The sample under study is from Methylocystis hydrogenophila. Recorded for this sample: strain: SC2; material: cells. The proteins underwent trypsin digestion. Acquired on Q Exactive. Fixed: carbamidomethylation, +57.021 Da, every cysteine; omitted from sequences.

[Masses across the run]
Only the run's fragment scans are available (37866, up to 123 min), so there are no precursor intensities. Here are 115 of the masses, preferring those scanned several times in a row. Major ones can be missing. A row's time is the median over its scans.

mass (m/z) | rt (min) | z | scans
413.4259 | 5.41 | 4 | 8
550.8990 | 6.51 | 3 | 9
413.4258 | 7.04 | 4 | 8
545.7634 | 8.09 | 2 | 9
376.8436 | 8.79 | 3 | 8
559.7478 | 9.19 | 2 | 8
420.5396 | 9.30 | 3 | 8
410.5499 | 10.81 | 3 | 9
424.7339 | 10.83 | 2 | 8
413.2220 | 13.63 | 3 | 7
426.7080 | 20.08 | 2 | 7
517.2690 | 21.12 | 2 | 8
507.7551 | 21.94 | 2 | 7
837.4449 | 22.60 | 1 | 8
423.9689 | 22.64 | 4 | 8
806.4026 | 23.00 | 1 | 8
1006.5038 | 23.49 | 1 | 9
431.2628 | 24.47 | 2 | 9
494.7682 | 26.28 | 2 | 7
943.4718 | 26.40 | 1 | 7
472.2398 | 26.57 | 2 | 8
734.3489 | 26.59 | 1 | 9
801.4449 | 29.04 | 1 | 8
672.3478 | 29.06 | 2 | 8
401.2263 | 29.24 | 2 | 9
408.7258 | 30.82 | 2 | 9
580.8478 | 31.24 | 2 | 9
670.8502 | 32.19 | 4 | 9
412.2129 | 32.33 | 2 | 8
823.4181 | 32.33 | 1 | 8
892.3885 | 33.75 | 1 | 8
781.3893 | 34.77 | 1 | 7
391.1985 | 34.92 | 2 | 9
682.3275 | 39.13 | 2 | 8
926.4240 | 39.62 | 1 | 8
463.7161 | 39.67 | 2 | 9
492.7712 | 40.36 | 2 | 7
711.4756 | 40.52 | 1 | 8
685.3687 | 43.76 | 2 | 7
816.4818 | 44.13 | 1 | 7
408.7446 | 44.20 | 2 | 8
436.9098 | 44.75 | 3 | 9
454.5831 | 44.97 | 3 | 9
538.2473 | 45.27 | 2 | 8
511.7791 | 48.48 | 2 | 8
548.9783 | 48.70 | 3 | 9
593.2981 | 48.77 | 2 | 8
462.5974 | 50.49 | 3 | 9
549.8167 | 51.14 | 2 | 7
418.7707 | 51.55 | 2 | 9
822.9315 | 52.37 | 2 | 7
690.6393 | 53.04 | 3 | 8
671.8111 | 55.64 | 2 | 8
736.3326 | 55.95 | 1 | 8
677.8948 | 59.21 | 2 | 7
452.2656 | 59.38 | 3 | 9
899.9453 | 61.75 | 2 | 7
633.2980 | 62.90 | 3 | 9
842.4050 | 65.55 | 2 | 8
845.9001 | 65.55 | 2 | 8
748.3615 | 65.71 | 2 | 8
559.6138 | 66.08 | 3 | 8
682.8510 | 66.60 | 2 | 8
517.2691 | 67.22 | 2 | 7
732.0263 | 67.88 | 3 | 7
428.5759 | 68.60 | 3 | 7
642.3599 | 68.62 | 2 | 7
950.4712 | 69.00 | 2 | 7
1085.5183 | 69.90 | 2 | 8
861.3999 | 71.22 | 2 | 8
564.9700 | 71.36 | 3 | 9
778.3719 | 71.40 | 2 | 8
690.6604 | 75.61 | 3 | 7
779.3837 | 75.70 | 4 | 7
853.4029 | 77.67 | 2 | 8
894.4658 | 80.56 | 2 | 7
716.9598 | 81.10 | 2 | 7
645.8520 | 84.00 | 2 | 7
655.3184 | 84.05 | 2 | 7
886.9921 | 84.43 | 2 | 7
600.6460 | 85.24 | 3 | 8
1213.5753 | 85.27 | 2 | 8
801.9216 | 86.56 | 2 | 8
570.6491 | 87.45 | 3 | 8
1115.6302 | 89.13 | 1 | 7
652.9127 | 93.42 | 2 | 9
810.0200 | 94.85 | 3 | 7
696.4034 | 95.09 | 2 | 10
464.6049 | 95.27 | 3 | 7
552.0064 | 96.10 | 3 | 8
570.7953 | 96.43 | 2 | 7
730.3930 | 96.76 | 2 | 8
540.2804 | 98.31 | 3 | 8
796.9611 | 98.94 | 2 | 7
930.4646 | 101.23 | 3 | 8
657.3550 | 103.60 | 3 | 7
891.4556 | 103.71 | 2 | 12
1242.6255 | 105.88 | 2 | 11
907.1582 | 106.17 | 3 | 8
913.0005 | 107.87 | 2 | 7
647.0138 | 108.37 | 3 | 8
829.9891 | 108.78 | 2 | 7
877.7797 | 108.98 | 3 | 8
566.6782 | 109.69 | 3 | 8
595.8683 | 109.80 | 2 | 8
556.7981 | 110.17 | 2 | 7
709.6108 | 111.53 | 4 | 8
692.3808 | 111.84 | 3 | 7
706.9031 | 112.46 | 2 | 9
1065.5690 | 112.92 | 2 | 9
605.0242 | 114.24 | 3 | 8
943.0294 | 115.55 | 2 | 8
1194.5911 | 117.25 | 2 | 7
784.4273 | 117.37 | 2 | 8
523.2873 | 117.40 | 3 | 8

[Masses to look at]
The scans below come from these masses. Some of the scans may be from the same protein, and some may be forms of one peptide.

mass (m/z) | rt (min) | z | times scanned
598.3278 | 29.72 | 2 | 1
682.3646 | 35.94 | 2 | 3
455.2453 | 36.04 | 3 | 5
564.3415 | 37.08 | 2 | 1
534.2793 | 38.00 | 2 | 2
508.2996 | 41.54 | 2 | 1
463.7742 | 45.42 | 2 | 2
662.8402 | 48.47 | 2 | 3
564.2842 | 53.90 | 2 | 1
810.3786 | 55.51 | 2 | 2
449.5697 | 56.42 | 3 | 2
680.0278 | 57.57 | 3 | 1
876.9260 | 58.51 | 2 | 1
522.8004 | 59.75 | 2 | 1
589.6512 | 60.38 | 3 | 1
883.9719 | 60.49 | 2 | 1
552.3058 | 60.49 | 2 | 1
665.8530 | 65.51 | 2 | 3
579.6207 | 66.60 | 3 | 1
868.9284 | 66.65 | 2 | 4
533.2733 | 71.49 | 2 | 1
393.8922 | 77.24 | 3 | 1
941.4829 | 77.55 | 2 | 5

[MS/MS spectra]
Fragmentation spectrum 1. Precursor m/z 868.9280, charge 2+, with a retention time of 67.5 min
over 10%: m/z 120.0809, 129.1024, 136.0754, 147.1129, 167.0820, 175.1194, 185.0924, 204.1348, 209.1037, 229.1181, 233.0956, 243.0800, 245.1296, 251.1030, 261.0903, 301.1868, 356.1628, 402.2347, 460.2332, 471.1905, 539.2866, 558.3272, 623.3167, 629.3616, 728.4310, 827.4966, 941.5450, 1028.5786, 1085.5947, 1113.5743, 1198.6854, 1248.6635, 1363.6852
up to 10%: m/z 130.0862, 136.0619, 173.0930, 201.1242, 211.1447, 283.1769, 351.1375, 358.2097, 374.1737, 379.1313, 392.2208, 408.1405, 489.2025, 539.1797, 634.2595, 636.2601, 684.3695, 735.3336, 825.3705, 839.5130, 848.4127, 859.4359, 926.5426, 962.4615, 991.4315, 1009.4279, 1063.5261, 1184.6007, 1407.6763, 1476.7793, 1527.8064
Peak labels:
y1 147.1129
y2 204.1348
y3 301.1868
y4 402.2347
y6 558.3272
y7 629.3616
y8 728.4310
y9 827.4966
y10 941.5450
y11 1028.5786
y12 1085.5947
y13 1248.6635
y14 1363.6852
y15 1476.7793
b2 261.0903
b3 374.1737
b4 489.2025
b9 1009.4279
y1-H2O 129.1024
y1-NH3 130.0862
y3-H2O 283.1769
b2-H2O 243.0800
b3-H2O 356.1628
b4-H2O 471.1905
b5-H2O 634.2595
b9-H2O 991.4315
a2 233.0956
internal VT 201.1242
internal ID 229.1181
internal MI 245.1296
imm Y 136.0754
Top candidate: EMIDYGSNVVAGVTPGK (firm)

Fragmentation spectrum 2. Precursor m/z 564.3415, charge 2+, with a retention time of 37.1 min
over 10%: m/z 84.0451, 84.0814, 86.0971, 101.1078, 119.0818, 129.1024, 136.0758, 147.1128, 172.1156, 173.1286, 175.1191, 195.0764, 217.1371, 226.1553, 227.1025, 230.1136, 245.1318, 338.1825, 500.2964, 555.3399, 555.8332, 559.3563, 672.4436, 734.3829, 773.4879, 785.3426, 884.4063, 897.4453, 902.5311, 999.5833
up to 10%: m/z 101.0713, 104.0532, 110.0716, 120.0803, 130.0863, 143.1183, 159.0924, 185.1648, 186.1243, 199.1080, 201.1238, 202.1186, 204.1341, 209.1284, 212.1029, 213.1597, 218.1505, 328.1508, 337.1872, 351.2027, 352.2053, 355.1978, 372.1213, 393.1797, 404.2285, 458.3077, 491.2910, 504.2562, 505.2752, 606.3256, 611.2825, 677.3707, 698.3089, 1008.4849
Peak labels:
y1 175.1191
y4 458.3077
y5 559.3563
y6 672.4436
y7 773.4879
y8 902.5311
y9 999.5833
y9^2 500.2964
b2 226.1553
b3 355.1978
y9-H2O^2 491.2910
b2-NH3 209.1284
b3-H2O 337.1872
a1 101.1078
prec-H2O^2 555.3399
prec-NH3^2 555.8332
internal PET 328.1508
imm E-H2O 84.0451
imm K-NH3 84.0814
imm L/I 86.0971
Top candidate: KPETITIVAR (firm)

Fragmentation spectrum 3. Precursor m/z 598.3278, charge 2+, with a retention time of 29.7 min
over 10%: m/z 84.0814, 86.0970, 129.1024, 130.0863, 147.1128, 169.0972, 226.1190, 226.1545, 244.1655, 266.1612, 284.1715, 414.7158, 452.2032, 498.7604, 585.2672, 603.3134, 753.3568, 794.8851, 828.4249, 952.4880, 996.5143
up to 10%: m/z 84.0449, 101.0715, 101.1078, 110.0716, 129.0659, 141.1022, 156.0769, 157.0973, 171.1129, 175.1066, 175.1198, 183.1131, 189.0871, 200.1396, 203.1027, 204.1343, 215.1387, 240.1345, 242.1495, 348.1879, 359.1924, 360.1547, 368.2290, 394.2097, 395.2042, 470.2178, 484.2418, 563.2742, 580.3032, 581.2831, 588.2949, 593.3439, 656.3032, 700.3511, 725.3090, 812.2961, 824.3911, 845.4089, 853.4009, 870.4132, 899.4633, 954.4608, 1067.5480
Peak labels:
y1 147.1128
y2 244.1655
y3 359.1924
y5 603.3134
y7 828.4249
y7^2 414.7158
y8 899.4633
y9 996.5143
y9^2 498.7604
y10 1067.5480
b2 200.1396
b4 368.2290
b6 593.3439
b9 952.4880
y1-H2O 129.1024
y1-NH3 130.0863
y2-H2O 226.1545
b2-NH3 183.1131
a1 101.1078
internal AP-CO 141.1022
internal AP 169.0972
internal PQ 226.1190
internal APA 240.1345
internal PFD 360.1547
internal PAPQ 394.2097
internal PQPFD 585.2672
imm Q-NH3 84.0449
imm K-NH3 84.0814
imm Q 101.0715
Top candidate: KAPAPQPFDPK (firm)

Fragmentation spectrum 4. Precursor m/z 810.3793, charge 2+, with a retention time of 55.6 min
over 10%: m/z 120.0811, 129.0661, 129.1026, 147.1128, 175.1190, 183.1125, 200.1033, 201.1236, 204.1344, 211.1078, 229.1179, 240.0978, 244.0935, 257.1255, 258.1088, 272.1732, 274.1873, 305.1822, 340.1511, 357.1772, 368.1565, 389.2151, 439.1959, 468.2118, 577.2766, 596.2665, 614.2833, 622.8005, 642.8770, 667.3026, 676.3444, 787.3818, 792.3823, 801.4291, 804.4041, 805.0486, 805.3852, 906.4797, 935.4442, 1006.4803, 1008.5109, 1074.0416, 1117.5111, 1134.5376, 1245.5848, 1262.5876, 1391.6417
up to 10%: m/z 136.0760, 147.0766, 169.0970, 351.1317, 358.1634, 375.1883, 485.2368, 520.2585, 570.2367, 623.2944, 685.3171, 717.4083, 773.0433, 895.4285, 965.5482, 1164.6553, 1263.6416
Peak labels:
y1 175.1190
y2 274.1873
y3 389.2151
y4 520.2585
y5 577.2766
y6 676.3444
y7 804.4041
y8 935.4442
y9 1006.4803
y10 1134.5376
y11 1262.5876
y12 1391.6417
b2 229.1179
b3 358.1634
b5 614.2833
b6 685.3171
y7-NH3 787.3818
y10-NH3 1117.5111
y11-H2O^2 622.8005
y11-NH3^2 623.2944
b2-H2O 211.1078
b3-H2O 340.1511
b4-H2O 468.2118
b5-H2O 596.2665
b6-H2O 667.3026
a2 201.1236
internal QA 200.1033
internal EQ-H2O 240.0978
internal QQ 257.1255
internal EQ 258.1088
internal VEQ 357.1772
internal VEQQ 485.2368
Top candidate: EVEQQAMQVGMDVR (firm)

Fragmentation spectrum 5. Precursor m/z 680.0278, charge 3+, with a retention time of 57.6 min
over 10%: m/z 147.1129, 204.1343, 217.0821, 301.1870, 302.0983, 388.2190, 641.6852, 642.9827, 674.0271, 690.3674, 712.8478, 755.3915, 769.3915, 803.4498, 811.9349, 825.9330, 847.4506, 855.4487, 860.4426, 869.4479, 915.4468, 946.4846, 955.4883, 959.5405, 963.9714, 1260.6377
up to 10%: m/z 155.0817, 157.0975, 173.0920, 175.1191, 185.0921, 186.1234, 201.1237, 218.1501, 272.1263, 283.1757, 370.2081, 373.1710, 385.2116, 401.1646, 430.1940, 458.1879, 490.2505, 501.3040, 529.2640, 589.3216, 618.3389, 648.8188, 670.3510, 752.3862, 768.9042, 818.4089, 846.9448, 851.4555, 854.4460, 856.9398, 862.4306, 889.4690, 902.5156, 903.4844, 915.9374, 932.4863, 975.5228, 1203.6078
Peak labels:
y1 147.1129
y2 204.1343
y3 301.1870
y4 388.2190
y5 501.3040
y18^3 641.6852
b6^2 385.2116
b11^2 648.8188
b13^2 712.8478
b14^2 769.3915
b15^2 825.9330
b16^2 869.4479
b18^2 946.4846
y2-H2O 186.1234
y3-H2O 283.1757
y4-H2O 370.2081
b6-NH3 752.3862
b7-NH3 851.4555
b16-H2O^2 860.4426
prec-H2O^3 674.0271
internal GP 155.0817
internal VG 157.0975
internal SP 185.0921
internal IS 201.1237
Top candidate: DRRPMLVGPNCAGIISPGK (good)

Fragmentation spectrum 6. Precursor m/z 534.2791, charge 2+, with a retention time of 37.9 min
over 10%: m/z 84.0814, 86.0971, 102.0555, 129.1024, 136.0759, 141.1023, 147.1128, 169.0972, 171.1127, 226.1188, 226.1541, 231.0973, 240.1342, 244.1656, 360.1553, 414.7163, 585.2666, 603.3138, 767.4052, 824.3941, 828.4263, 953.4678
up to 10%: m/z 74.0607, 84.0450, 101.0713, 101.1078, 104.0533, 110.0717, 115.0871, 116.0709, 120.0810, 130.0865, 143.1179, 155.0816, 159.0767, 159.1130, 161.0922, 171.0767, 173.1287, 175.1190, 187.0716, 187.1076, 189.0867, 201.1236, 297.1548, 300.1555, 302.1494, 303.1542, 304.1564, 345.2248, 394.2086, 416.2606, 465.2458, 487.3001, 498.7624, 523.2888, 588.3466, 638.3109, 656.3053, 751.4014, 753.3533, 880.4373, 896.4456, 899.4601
Relative to scan 3, the neutral mass is about 128.10 Da lighter. Recurring here: that scan's y1, y2, y5, y7, y7^2, y8 and y9^2. Shifted by that mass: that scan's b4 to 240.1342 (b3 here), b6 to 465.2458 (b5 here), b9 to 824.3941 (b8 here).
Peak labels:
y1 147.1128
y2 244.1656
y5 603.3138
y7 828.4263
y7^2 414.7163
y8 899.4601
y9^2 498.7624
b2 169.0972
b3 240.1342
b5 465.2458
b8 824.3941
y1-H2O 129.1024
y1-NH3 130.0865
y2-H2O 226.1541
a2 141.1023
internal PQ 226.1188
internal APQ 297.1548
internal PFD 360.1553
internal PAPQ 394.2086
internal PQPFD 585.2666
imm Q-NH3 84.0450
imm K-NH3 84.0814
imm Q 101.0713
imm K 101.1078
imm F 120.0810
Top candidate: APAPQPFDPK (firm)

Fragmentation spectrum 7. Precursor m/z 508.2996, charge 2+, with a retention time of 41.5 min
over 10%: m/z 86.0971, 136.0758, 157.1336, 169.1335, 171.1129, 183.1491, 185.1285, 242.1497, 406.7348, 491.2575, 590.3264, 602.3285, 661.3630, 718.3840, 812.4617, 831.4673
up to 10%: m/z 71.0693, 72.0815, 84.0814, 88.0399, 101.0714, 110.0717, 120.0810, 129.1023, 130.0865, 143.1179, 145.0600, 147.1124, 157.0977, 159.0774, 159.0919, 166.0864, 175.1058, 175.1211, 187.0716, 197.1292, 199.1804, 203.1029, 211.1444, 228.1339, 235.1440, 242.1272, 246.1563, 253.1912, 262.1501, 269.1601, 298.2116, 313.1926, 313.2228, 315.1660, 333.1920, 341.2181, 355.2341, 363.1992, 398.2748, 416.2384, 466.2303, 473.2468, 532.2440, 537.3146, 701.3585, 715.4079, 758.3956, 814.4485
Peak labels:
y1 175.1211
y2 262.1501
y3 363.1992
y4 491.2575
y5 590.3264
y6 661.3630
y7 718.3840
y8 831.4673
y8^2 416.2384
b2 185.1285
b3 298.2116
b4 355.2341
y4-H2O 473.2468
y7-NH3 701.3585
y8-NH3 814.4485
a2 157.1336
internal LG-CO 143.1179
internal LG 171.1129
internal VQ 228.1339
internal LGA 242.1497
internal LGAV 341.2181
imm V 72.0815
imm L/I 86.0971
imm Q 101.0714
Top candidate: AILGAVQTSR (firm)

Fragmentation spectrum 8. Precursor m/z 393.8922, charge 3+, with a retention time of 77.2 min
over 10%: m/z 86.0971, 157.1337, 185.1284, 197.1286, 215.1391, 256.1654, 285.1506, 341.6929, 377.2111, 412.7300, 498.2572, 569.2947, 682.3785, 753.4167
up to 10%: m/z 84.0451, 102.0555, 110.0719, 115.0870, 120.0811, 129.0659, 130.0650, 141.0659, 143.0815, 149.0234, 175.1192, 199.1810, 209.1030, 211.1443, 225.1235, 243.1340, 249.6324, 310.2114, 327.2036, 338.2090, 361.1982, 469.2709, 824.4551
Peak labels:
y1 175.1192
y2 361.1982
y3 498.2572
y3^2 249.6324
y4 569.2947
y4^2 285.1506
y5 682.3785
y5^2 341.6929
y6 753.4167
y6^2 377.2111
y7 824.4551
y7^2 412.7300
y8^2 469.2709
b2 243.1340
b2-H2O 225.1235
b3-H2O 338.2090
a1 102.0555
a2 215.1391
internal AA-CO 115.0870
internal AA 143.0815
internal LA-CO 157.1337
internal LA 185.1284
internal AH 209.1030
internal LAA 256.1654
internal AAIA 327.2036
imm E-H2O 84.0451
imm L/I 86.0971
imm H 110.0719
Top candidate: ELLAAIAHWR (firm)

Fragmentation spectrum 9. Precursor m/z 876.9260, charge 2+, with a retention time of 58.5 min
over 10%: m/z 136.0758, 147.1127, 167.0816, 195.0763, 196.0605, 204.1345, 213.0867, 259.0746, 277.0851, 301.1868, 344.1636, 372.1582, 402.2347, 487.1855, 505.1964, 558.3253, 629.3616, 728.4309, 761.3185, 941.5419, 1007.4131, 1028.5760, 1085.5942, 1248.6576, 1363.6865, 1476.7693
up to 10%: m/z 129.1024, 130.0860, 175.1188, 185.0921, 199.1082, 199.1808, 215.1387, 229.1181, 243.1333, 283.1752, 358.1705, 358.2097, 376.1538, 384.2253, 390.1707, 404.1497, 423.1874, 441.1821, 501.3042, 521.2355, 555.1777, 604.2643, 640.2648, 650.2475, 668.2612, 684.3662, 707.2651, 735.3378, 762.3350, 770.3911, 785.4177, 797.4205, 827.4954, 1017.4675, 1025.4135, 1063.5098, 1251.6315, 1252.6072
Relative to scan 1, this peptide measures about 16.00 Da heavier. Recurring here: that scan's y8, y9, y10, y11, y12, y13, y14 and y15. Shifted by that mass: scan 1's b2 to 277.0851, b3 to 390.1707, b4 to 505.1964.
Peak labels:
y1 147.1127
y2 204.1345
y3 301.1868
y4 402.2347
y5 501.3042
y6 558.3253
y7 629.3616
y8 728.4309
y9 827.4954
y10 941.5419
y11 1028.5760
y12 1085.5942
y13 1248.6576
y14 1363.6865
y15 1476.7693
b2 277.0851
b3 390.1707
b4 505.1964
b5 668.2612
y1-H2O 129.1024
y1-NH3 130.0860
y3-H2O 283.1752
y4-H2O 384.2253
b2-CH4SO 213.0867
b2-H2O 259.0746
b3-H2O 372.1582
b4-H2O 487.1855
b5-CH4SO 604.2643
b5-H2O 650.2475
b6-H2O 707.2651
b9-H2O 1007.4131
a5 640.2648
internal TP 199.1082
internal ID 229.1181
internal GSNV 358.1705
internal M(ox)ID 376.1538
imm Y 136.0758
Top candidate: EM(ox)IDYGSNVVAGVTPGK (firm)

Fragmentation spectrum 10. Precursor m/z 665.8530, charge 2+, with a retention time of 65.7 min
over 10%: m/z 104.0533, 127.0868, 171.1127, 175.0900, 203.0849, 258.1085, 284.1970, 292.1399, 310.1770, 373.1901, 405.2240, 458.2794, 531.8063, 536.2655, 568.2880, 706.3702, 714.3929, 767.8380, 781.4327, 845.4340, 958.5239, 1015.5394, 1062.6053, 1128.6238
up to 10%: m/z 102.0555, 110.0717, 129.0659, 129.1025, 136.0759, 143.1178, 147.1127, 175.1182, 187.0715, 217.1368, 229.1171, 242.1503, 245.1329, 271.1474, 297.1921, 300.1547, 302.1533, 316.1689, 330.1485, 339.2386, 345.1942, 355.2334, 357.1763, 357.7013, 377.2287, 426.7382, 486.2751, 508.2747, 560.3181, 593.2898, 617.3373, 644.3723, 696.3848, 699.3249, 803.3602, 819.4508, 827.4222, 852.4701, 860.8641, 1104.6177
Peak labels:
y1 147.1127
y2 310.1770
y4 560.3181
y5 617.3373
y6 714.3929
y6^2 357.7013
y7 845.4340
y8 958.5239
y9 1015.5394
y9^2 508.2747
y10 1128.6238
b2 203.0849
b3 316.1689
b4 373.1901
b5 486.2751
y1-H2O 129.1025
a2 175.0900
a4 345.1942
a5 458.2794
internal LG-CO 143.1178
internal LG 171.1127
internal ML-CO 217.1368
internal ML 245.1329
internal LGI 284.1970
internal PGH 292.1399
internal MLG 302.1533
internal PGHI 405.2240
internal PGHIY 568.2880
imm M 104.0533
imm H 110.0717
imm Y 136.0759
Top candidate: AMLGIMPGHIYK (firm)

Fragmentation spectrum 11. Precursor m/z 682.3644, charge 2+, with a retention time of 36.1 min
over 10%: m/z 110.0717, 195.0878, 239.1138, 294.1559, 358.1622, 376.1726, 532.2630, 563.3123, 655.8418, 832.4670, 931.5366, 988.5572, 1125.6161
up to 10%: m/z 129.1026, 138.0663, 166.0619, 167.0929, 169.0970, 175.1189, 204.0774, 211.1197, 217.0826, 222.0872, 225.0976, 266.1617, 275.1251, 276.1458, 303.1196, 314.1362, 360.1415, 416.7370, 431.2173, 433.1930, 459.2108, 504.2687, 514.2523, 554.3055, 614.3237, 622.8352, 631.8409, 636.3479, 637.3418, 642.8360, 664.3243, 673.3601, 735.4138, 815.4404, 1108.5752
Peak labels:
y1 175.1189
y5 636.3479
y6 735.4138
y7 832.4670
y7^2 416.7370
y8 931.5366
y9 988.5572
y10 1125.6161
y10^2 563.3123
y11^2 631.8409
b2 239.1138
b3 376.1726
b4 433.1930
b5 532.2630
y7-NH3 815.4404
y10-H2O^2 554.3055
y11-H2O^2 622.8352
b3-H2O 358.1622
b5-H2O 514.2523
a2 211.1197
a5 504.2687
prec-H2O^2 673.3601
internal HG-CO 167.0929
internal HG 195.0878
internal HH 275.1251
internal HGV 294.1559
internal HHGV 431.2173
imm H 110.0717
Top candidate: THHGVPVFNTVR (firm)

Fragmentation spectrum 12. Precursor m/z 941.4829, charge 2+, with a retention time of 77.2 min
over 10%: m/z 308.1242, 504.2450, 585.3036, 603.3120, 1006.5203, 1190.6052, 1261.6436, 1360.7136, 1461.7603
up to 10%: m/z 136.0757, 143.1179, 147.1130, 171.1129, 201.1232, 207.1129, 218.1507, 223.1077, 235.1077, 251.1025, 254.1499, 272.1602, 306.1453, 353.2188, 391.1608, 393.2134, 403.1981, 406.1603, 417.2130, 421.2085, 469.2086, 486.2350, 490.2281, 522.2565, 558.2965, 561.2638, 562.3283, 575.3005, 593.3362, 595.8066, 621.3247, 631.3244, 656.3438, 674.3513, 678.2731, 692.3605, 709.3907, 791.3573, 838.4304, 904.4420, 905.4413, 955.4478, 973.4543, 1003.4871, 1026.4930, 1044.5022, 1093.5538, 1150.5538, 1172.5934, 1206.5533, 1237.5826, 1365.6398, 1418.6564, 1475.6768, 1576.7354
Peak labels:
y1 147.1130
y2 218.1507
y7 709.3907
y8 838.4304
y10 1006.5203
y11 1093.5538
y12 1190.6052
y12^2 595.8066
y13 1261.6436
y13^2 631.3244
y14 1360.7136
y15 1461.7603
b2 251.1025
b3 308.1242
b4 421.2085
b5 522.2565
b6 621.3247
b7 692.3605
y2-NH3 201.1232
y12-H2O 1172.5934
b4-H2O 403.1981
b5-H2O 504.2450
b6-H2O 603.3120
b7-H2O 674.3513
a2 223.1077
a4 393.2134
internal GL-CO 143.1179
internal GL 171.1129
internal GLT-H2O 254.1499
internal GLT 272.1602
imm Y 136.0757
Top candidate: SYGLTVAPSPAEFGSTVAK (firm)
Another precursor seems to contribute: FEELGASFSEAIGGQGER, charge 2, m/z 942.44; its peaks: b3 406.1603, y10 1003.4871, y11 1150.5538, y12 1237.5826, y14 1365.6398

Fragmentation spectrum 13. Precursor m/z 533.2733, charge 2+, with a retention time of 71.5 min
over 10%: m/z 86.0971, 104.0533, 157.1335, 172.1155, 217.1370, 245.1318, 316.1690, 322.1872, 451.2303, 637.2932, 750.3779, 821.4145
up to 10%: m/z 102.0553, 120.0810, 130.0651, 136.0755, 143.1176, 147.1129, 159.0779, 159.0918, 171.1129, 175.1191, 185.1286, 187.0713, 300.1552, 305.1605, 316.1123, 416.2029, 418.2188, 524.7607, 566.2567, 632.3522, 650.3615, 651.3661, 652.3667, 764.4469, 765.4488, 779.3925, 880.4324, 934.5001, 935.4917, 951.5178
Peak labels:
y1 175.1191
y2 322.1872
y3 451.2303
y4 566.2567
y5 637.2932
y6 750.3779
y7 821.4145
y8 934.5001
b2 245.1318
b3 316.1690
y2-NH3 305.1605
a2 217.1370
prec-NH3^2 524.7607
internal IA-CO 157.1335
internal AD-CO 159.0779
internal IA 185.1286
internal AD 187.0713
internal IAD 300.1552
internal ADE 316.1123
imm L/I 86.0971
imm E 102.0553
imm M 104.0533
imm F 120.0810
Top candidate: MIAIADEFR (firm)

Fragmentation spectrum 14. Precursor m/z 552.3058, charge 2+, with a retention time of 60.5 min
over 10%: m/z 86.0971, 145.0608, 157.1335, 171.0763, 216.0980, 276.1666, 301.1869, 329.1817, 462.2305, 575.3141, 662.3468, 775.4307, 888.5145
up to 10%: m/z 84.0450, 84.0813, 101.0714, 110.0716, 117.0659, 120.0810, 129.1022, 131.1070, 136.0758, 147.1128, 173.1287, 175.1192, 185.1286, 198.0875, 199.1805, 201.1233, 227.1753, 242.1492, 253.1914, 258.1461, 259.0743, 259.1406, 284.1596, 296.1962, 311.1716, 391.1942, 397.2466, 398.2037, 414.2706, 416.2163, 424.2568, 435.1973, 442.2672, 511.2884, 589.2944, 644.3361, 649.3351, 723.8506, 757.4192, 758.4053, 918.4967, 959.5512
Peak labels:
y1 175.1192
y2 276.1666
y3 391.1942
y4 462.2305
y5 575.3141
y6 662.3468
y7 775.4307
b2 201.1233
b3 329.1817
b4 442.2672
y2-NH3 259.1406
y6-H2O 644.3361
y7-H2O 757.4192
y7-NH3 758.4053
b3-H2O 311.1716
b4-H2O 424.2568
b5-H2O 511.2884
a2 173.1287
a3 301.1869
a4 414.2706
internal IA-CO 157.1335
internal IA 185.1286
internal QI 242.1492
imm Q-NH3 84.0450
imm L/I 86.0971
imm Q 101.0714
Top candidate: VTQISIADTR (tentative); or VTQISIDATR (speculative)
The peaks leave doubt about the order of one residue pair.

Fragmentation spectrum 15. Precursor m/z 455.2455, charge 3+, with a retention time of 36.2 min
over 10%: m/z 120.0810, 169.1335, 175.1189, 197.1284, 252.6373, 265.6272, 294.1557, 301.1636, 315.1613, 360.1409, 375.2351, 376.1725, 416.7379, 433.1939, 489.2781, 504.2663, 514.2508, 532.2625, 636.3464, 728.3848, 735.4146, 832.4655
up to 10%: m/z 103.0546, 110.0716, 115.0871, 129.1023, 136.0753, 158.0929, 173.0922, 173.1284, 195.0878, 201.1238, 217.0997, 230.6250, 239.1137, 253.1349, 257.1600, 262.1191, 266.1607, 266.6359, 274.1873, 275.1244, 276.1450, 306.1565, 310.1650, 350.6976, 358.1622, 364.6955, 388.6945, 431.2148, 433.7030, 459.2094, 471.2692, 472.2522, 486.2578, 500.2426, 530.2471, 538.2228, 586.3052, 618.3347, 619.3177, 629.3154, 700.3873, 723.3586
Same neutral mass as scan 11, in a different charge state and at about the same time. Recurring here: that scan's b3, b4, b5, y1, y5, y6, y7 and y7^2.
Peak labels:
y1 175.1189
y2 274.1873
y3 375.2351
y4 489.2781
y5 636.3464
y6 735.4146
y7 832.4655
y7^2 416.7379
b2 239.1137
b3 376.1725
b4 433.1939
b4^2 217.0997
b5 532.2625
b5^2 266.6359
b6 629.3154
b6^2 315.1613
b7 728.3848
b7^2 364.6955
y1-NH3 158.0929
y2-NH3 257.1600
y4-H2O 471.2692
y4-NH3 472.2522
y5-H2O 618.3347
y5-NH3 619.3177
y5-NH3^2 310.1650
b3-H2O 358.1622
b5-H2O 514.2508
b6-H2O^2 306.1565
b11-H2O^2 586.3052
a5 504.2663
a7 700.3873
internal VP-CO 169.1335
internal TV-CO 173.1284
internal HG 195.0878
internal VP 197.1284
internal TV 201.1238
internal FN 262.1191
internal HH 275.1244
internal HGV 294.1557
internal HHGV 431.2148
imm H 110.0716
imm F 120.0810
Top candidate: THHGVPVFNTVR (firm)

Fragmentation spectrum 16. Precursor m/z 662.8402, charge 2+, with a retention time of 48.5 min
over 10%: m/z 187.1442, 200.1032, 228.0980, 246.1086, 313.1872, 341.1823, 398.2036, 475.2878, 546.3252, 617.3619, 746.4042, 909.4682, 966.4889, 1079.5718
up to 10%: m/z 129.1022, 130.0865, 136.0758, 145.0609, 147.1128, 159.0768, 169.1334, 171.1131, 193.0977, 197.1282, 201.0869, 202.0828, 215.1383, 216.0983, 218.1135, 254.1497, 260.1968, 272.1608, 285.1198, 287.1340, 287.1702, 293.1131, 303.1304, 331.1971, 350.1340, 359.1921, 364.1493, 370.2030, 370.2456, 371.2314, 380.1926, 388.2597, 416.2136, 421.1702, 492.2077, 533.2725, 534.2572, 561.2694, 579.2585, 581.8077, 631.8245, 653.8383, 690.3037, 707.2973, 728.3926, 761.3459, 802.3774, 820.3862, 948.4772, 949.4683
Peak labels:
y1 147.1128
y2 260.1968
y3 388.2597
y4 475.2878
y5 546.3252
y6 617.3619
y7 746.4042
y8 909.4682
y9 966.4889
y10 1079.5718
b2 145.0609
b3 246.1086
b4 359.1921
b5 416.2136
y1-H2O 129.1022
y1-NH3 130.0865
y3-H2O 370.2456
y3-NH3 371.2314
y7-H2O 728.3926
y9-H2O 948.4772
y9-NH3 949.4683
y11-H2O^2 581.8077
b3-H2O 228.0980
b4-H2O 341.1823
b5-H2O 398.2036
b6-H2O 561.2694
b7-H2O 690.3037
b8-H2O 761.3459
a3 218.1135
a4 331.1971
prec-H2O^2 653.8383
internal GT 159.0768
internal LG 171.1131
internal TL-CO 187.1442
internal TL-H2O 197.1282
internal EA 201.0869
internal TL 215.1383
internal SQ 216.0983
internal GTL-H2O 254.1497
internal GTL 272.1608
internal ASQ 287.1340
internal YE 293.1131
internal GYE 350.1340
internal YEA 364.1493
internal GYEA 421.1702
imm Y 136.0758
Top candidate: SGTLGYEAASQLK (firm)

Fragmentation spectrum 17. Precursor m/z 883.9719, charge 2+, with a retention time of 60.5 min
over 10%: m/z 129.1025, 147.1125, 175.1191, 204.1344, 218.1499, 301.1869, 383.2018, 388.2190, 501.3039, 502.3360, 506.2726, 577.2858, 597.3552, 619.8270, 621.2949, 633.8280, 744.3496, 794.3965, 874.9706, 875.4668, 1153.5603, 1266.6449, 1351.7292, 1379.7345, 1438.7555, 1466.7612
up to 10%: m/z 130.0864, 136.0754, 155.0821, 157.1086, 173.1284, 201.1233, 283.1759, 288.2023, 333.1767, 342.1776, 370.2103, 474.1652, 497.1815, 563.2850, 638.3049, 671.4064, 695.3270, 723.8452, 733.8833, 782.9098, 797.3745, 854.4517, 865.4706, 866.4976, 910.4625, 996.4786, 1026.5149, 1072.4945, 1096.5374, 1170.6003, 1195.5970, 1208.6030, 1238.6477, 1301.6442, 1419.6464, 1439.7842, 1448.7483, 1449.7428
Compared with scan 5, this peptide measures about 271.13 Da lighter. Shared peaks include that scan's y1, y2, y3, y4 and y5. Shifted by that mass, divided by the ion's charge: that scan's b13^2 to 577.2858 (b11^2 here), b14^2 to 633.8280 (b12^2 here), b16^2 to 733.8833 (b14^2 here).
Peak labels:
y1 147.1125
y2 204.1344
y3 301.1869
y4 388.2190
y5 501.3039
y7 671.4064
y12 1170.6003
b5 597.3552
b8 865.4706
b10 1096.5374
b11 1153.5603
b11^2 577.2858
b12 1266.6449
b12^2 633.8280
b13 1379.7345
b14 1466.7612
b14^2 733.8833
y1-H2O 129.1025
y1-NH3 130.0864
y3-H2O 283.1759
y4-H2O 370.2103
b14-H2O 1448.7483
b14-NH3 1449.7428
a12 1238.6477
a13 1351.7292
prec-H2O^2 874.9706
prec-NH3^2 875.4668
internal GP 155.0821
internal IS-CO 173.1284
internal IS 201.1233
Top candidate: RPMLVGPNCAGIISPGK (firm)

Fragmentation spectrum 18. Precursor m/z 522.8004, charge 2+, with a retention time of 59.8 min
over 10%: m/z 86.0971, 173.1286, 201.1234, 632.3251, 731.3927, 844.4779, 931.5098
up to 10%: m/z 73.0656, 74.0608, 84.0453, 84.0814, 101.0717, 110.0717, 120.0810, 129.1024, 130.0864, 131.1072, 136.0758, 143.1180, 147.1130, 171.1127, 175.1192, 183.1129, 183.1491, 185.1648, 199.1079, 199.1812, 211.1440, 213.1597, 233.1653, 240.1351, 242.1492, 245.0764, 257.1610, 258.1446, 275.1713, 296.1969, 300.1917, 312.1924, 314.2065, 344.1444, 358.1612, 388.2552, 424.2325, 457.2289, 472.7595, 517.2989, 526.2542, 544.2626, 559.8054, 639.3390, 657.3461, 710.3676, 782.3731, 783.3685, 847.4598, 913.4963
Peak labels:
y1 147.1130
y2 275.1713
y3 388.2552
y4 517.2989
y5 632.3251
y6 731.3927
y7 844.4779
y8 931.5098
b2 201.1234
b3 314.2065
b6 657.3461
y1-H2O 129.1024
y1-NH3 130.0864
y2-H2O 257.1610
y2-NH3 258.1446
y8-H2O 913.4963
b2-H2O 183.1129
b3-H2O 296.1969
b6-H2O 639.3390
a2 173.1286
internal LV-CO 185.1648
internal LV 213.1597
internal IQ 242.1492
internal DE 245.0764
internal SLV 300.1917
internal VDE 344.1444
internal DEI 358.1612
internal LVDE 457.2289
imm E-H2O 84.0453
imm K-NH3 84.0814
imm L/I 86.0971
imm Q 101.0717
Top candidate: ISLVDEIQK (firm)

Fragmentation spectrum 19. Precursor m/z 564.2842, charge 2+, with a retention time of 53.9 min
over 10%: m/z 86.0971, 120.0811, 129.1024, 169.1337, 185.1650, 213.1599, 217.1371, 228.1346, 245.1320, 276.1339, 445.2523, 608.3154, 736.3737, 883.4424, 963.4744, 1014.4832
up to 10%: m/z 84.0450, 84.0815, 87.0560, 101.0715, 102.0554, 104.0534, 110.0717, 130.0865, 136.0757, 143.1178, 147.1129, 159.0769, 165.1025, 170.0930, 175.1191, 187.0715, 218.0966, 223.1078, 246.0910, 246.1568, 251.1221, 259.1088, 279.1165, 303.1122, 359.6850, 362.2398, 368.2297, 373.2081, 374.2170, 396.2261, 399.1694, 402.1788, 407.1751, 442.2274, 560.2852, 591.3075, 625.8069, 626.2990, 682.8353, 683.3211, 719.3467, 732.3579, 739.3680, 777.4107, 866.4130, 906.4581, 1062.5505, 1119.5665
Peak labels:
y1 175.1191
y2 246.1568
y3 374.2170
y4 445.2523
y5 608.3154
y6 736.3737
y7 883.4424
y7^2 442.2274
y8 1014.4832
b2 245.1320
b5 683.3211
y6-NH3 719.3467
y7-NH3 866.4130
a2 217.1371
internal MF-CO 251.1221
internal FQ 276.1339
internal MF 279.1165
internal MFQ 407.1751
imm Q-NH3 84.0450
imm L/I 86.0971
imm Q 101.0715
imm M 104.0534
imm F 120.0811
imm Y 136.0757
Top candidate: IMFQYAQAR (firm)

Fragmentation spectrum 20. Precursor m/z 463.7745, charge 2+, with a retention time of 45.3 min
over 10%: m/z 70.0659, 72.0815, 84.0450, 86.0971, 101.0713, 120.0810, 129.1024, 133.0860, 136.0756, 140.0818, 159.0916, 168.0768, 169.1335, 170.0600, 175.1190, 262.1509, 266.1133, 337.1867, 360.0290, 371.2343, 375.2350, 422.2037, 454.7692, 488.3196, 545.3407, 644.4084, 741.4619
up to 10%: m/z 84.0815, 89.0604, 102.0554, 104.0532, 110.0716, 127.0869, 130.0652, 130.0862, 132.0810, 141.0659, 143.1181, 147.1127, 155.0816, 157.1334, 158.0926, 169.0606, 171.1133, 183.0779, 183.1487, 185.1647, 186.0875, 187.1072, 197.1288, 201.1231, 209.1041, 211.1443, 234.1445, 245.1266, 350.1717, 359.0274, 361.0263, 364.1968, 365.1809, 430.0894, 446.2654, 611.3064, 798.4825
Peak labels:
y1 175.1190
y2 262.1509
y3 375.2350
y4 488.3196
y5 545.3407
y6 644.4084
y7 741.4619
y7^2 371.2343
y8 798.4825
b2 186.0875
y2-NH3 245.1266
b2-H2O 168.0768
b2-NH3 169.0606
b3-NH3 266.1133
b4-H2O 364.1968
b4-NH3 365.1809
b5-NH3 422.2037
a1 101.0713
a2 158.0926
prec-H2O^2 454.7692
internal GP-CO 127.0869
internal GL-CO 143.1181
internal GP 155.0816
internal PV-CO 169.1335
internal GL 171.1133
internal PV 197.1288
internal IS 201.1231
imm P 70.0659
imm V 72.0815
imm Q-NH3 84.0450
imm L/I 86.0971
Top candidate: QGPVGLISR (firm)

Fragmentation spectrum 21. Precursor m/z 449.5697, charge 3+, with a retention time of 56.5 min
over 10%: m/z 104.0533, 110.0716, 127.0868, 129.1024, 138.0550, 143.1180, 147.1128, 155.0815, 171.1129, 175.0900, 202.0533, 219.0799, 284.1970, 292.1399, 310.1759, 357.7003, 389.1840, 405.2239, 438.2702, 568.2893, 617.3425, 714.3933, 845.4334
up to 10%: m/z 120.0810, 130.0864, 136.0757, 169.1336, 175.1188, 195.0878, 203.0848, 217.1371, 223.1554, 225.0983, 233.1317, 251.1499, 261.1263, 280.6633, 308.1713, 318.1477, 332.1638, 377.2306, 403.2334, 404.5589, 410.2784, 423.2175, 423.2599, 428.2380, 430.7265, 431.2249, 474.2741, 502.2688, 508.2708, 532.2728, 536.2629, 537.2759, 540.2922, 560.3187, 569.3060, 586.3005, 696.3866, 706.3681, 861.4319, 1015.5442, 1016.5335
Relative to scan 10, this peptide measures about 16.00 Da heavier. Shared peaks include that scan's y2, y4, y5, y6, y6^2, y7, y9 and y9^2. Shifted by that mass: that scan's b2 to 219.0799, b3 to 332.1638, b4 to 389.1840, b5 to 502.2688.
Peak labels:
y1 147.1128
y2 310.1759
y3 423.2599
y4 560.3187
y4^2 280.6633
y5 617.3425
y6 714.3933
y6^2 357.7003
y7 845.4334
y7^2 423.2175
y9 1015.5442
y9^2 508.2708
b2 219.0799
b3 332.1638
b4 389.1840
b5 502.2688
y1-H2O 129.1024
y1-NH3 130.0864
b2-CH4SO 155.0815
b5-CH4SO 438.2702
a5 474.2741
prec-CH4SO^3 428.2380
internal LGI 284.1970
internal PGH 292.1399
internal GHI 308.1713
internal M(ox)LG 318.1477
internal PGHI 405.2239
internal PGHIY 568.2893
imm M 104.0533
imm H 110.0716
imm Y 136.0757
Top candidate: AM(ox)LGIMPGHIYK (firm)

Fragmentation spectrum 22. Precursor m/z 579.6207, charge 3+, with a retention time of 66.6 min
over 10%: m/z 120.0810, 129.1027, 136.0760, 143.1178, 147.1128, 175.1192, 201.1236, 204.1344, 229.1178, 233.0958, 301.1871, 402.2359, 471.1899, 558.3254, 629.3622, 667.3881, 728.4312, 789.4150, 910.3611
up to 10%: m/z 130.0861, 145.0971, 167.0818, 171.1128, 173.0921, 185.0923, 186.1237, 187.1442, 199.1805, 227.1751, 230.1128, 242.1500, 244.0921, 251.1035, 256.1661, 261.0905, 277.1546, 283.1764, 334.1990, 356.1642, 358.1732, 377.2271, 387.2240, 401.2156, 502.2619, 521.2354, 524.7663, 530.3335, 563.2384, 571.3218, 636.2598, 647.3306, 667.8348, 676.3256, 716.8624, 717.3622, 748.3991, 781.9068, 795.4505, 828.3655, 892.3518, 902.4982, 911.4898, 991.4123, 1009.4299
Same neutral mass as scan 1, at another charge. The peaks in common include that scan's b9, y1, y2, y3, y4, y6, y7 and y8.
Peak labels:
y1 147.1128
y2 204.1344
y3 301.1871
y4 402.2359
y6 558.3254
y7 629.3622
y8 728.4312
b2 261.0905
b8 910.3611
b9 1009.4299
y1-H2O 129.1027
y1-NH3 130.0861
y2-H2O 186.1237
y3-H2O 283.1764
y5-H2O^2 242.1500
b3-H2O 356.1642
b4-H2O 471.1899
b8-H2O 892.3518
b9-H2O 991.4123
a2 233.0958
internal VA-CO 143.1178
internal VA 171.1128
internal VT 201.1236
internal ID 229.1178
internal GSNV 358.1732
imm Y 136.0760
Top candidate: EMIDYGSNVVAGVTPGK (firm)

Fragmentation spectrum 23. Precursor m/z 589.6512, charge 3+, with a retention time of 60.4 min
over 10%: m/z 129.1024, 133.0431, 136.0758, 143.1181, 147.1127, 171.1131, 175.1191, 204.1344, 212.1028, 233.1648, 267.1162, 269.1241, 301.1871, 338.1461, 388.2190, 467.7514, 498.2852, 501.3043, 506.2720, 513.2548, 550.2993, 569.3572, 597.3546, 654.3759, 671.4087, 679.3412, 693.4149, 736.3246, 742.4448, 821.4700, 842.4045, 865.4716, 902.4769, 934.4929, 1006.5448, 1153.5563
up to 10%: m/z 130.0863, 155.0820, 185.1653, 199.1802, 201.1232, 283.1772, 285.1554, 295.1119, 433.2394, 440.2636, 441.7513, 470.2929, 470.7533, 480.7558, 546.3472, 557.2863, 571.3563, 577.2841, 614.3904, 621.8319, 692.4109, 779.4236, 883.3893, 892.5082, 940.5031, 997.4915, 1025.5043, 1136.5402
The same neutral mass as scan 17, in a different charge state and at about the same time. Recurring here: scan 17's b11, b11^2, y1, y2, y3, y4, y5 and y7.
Peak labels:
y1 147.1127
y2 204.1344
y3 301.1871
y4 388.2190
y5 501.3043
y6 614.3904
y7 671.4087
y8 742.4448
y9 902.4769
y11^2 557.2863
b4 498.2852
b5 597.3546
b6 654.3759
b8 865.4716
b8^2 433.2394
b9 1025.5043
b9^2 513.2548
b11 1153.5563
b11^2 577.2841
y1-H2O 129.1024
y1-NH3 130.0863
y3-H2O 283.1772
b11-NH3 1136.5402
a4 470.2929
a5 569.3572
internal GI-CO 143.1181
internal GP 155.0820
internal GI 171.1131
internal IS 201.1232
internal PN 212.1028
internal GPN 269.1241
imm C(cam) 133.0431
Top candidate: RPMLVGPNCAGIISPGK (firm)

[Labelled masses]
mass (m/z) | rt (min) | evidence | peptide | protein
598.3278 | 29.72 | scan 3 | KAPAPQPFDPK | Radical SAM protein (A0A3G8M194)
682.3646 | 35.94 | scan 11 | THHGVPVFNTVR | sucD
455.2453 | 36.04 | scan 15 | THHGVPVFNTVR | sucD
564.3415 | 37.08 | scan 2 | KPETITIVAR | Radical SAM protein (A0A3G8M194)
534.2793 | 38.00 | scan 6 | APAPQPFDPK | Radical SAM protein (A0A3G8M194)
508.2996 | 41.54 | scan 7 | AILGAVQTSR | Radical SAM protein (A0A3G8M194)
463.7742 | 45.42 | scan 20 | QGPVGLISR | sucD
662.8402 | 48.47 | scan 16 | SGTLGYEAASQLK | sucD
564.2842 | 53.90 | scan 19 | IMFQYAQAR | Radical SAM protein (A0A3G8M194)
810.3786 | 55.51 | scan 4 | EVEQQAMQVGMDVR | Radical SAM protein (A0A3G8M194)
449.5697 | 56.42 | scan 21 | AM(ox)LGIMPGHIYK | sucD
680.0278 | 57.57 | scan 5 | DRRPMLVGPNCAGIISPGK | sucD
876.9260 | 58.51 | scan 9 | EM(ox)IDYGSNVVAGVTPGK | sucD
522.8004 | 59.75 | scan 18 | ISLVDEIQK | Radical SAM protein (A0A3G8M194)
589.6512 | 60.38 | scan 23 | RPMLVGPNCAGIISPGK | sucD
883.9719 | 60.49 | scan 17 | RPMLVGPNCAGIISPGK | sucD
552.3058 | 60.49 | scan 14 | VTQISIADTR (uncertain) | -
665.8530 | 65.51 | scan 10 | AMLGIMPGHIYK | sucD
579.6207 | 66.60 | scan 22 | EMIDYGSNVVAGVTPGK | sucD
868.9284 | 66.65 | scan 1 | EMIDYGSNVVAGVTPGK | sucD
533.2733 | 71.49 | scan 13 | MIAIADEFR | Radical SAM protein (A0A3G8M194)
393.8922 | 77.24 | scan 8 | ELLAAIAHWR | Radical SAM protein (A0A3G8M194)
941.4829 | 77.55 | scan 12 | SYGLTVAPSPAEFGSTVAK | a variant or close relative of sucD

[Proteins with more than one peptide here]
- Scans 1, 5, 9, 10, 11, 12, 15, 16, 17, 20, 21, 22 and 23: 8 peptides of Succinate--CoA ligase [ADP-forming] subunit alpha (sucD, A0A3G8M9D8, Methylocystis rosea) or of its close relatives.
- Scans 2, 3, 4, 6, 7, 8, 13, 18 and 19: 9 peptides of Radical SAM protein (EHO51_02815, A0A3G8M194, Methylocystis rosea). These scans cover residues 83-91, 166-175, 233-242, 298-306, 427-437, 441-454 and 474-492 of its 516 residues.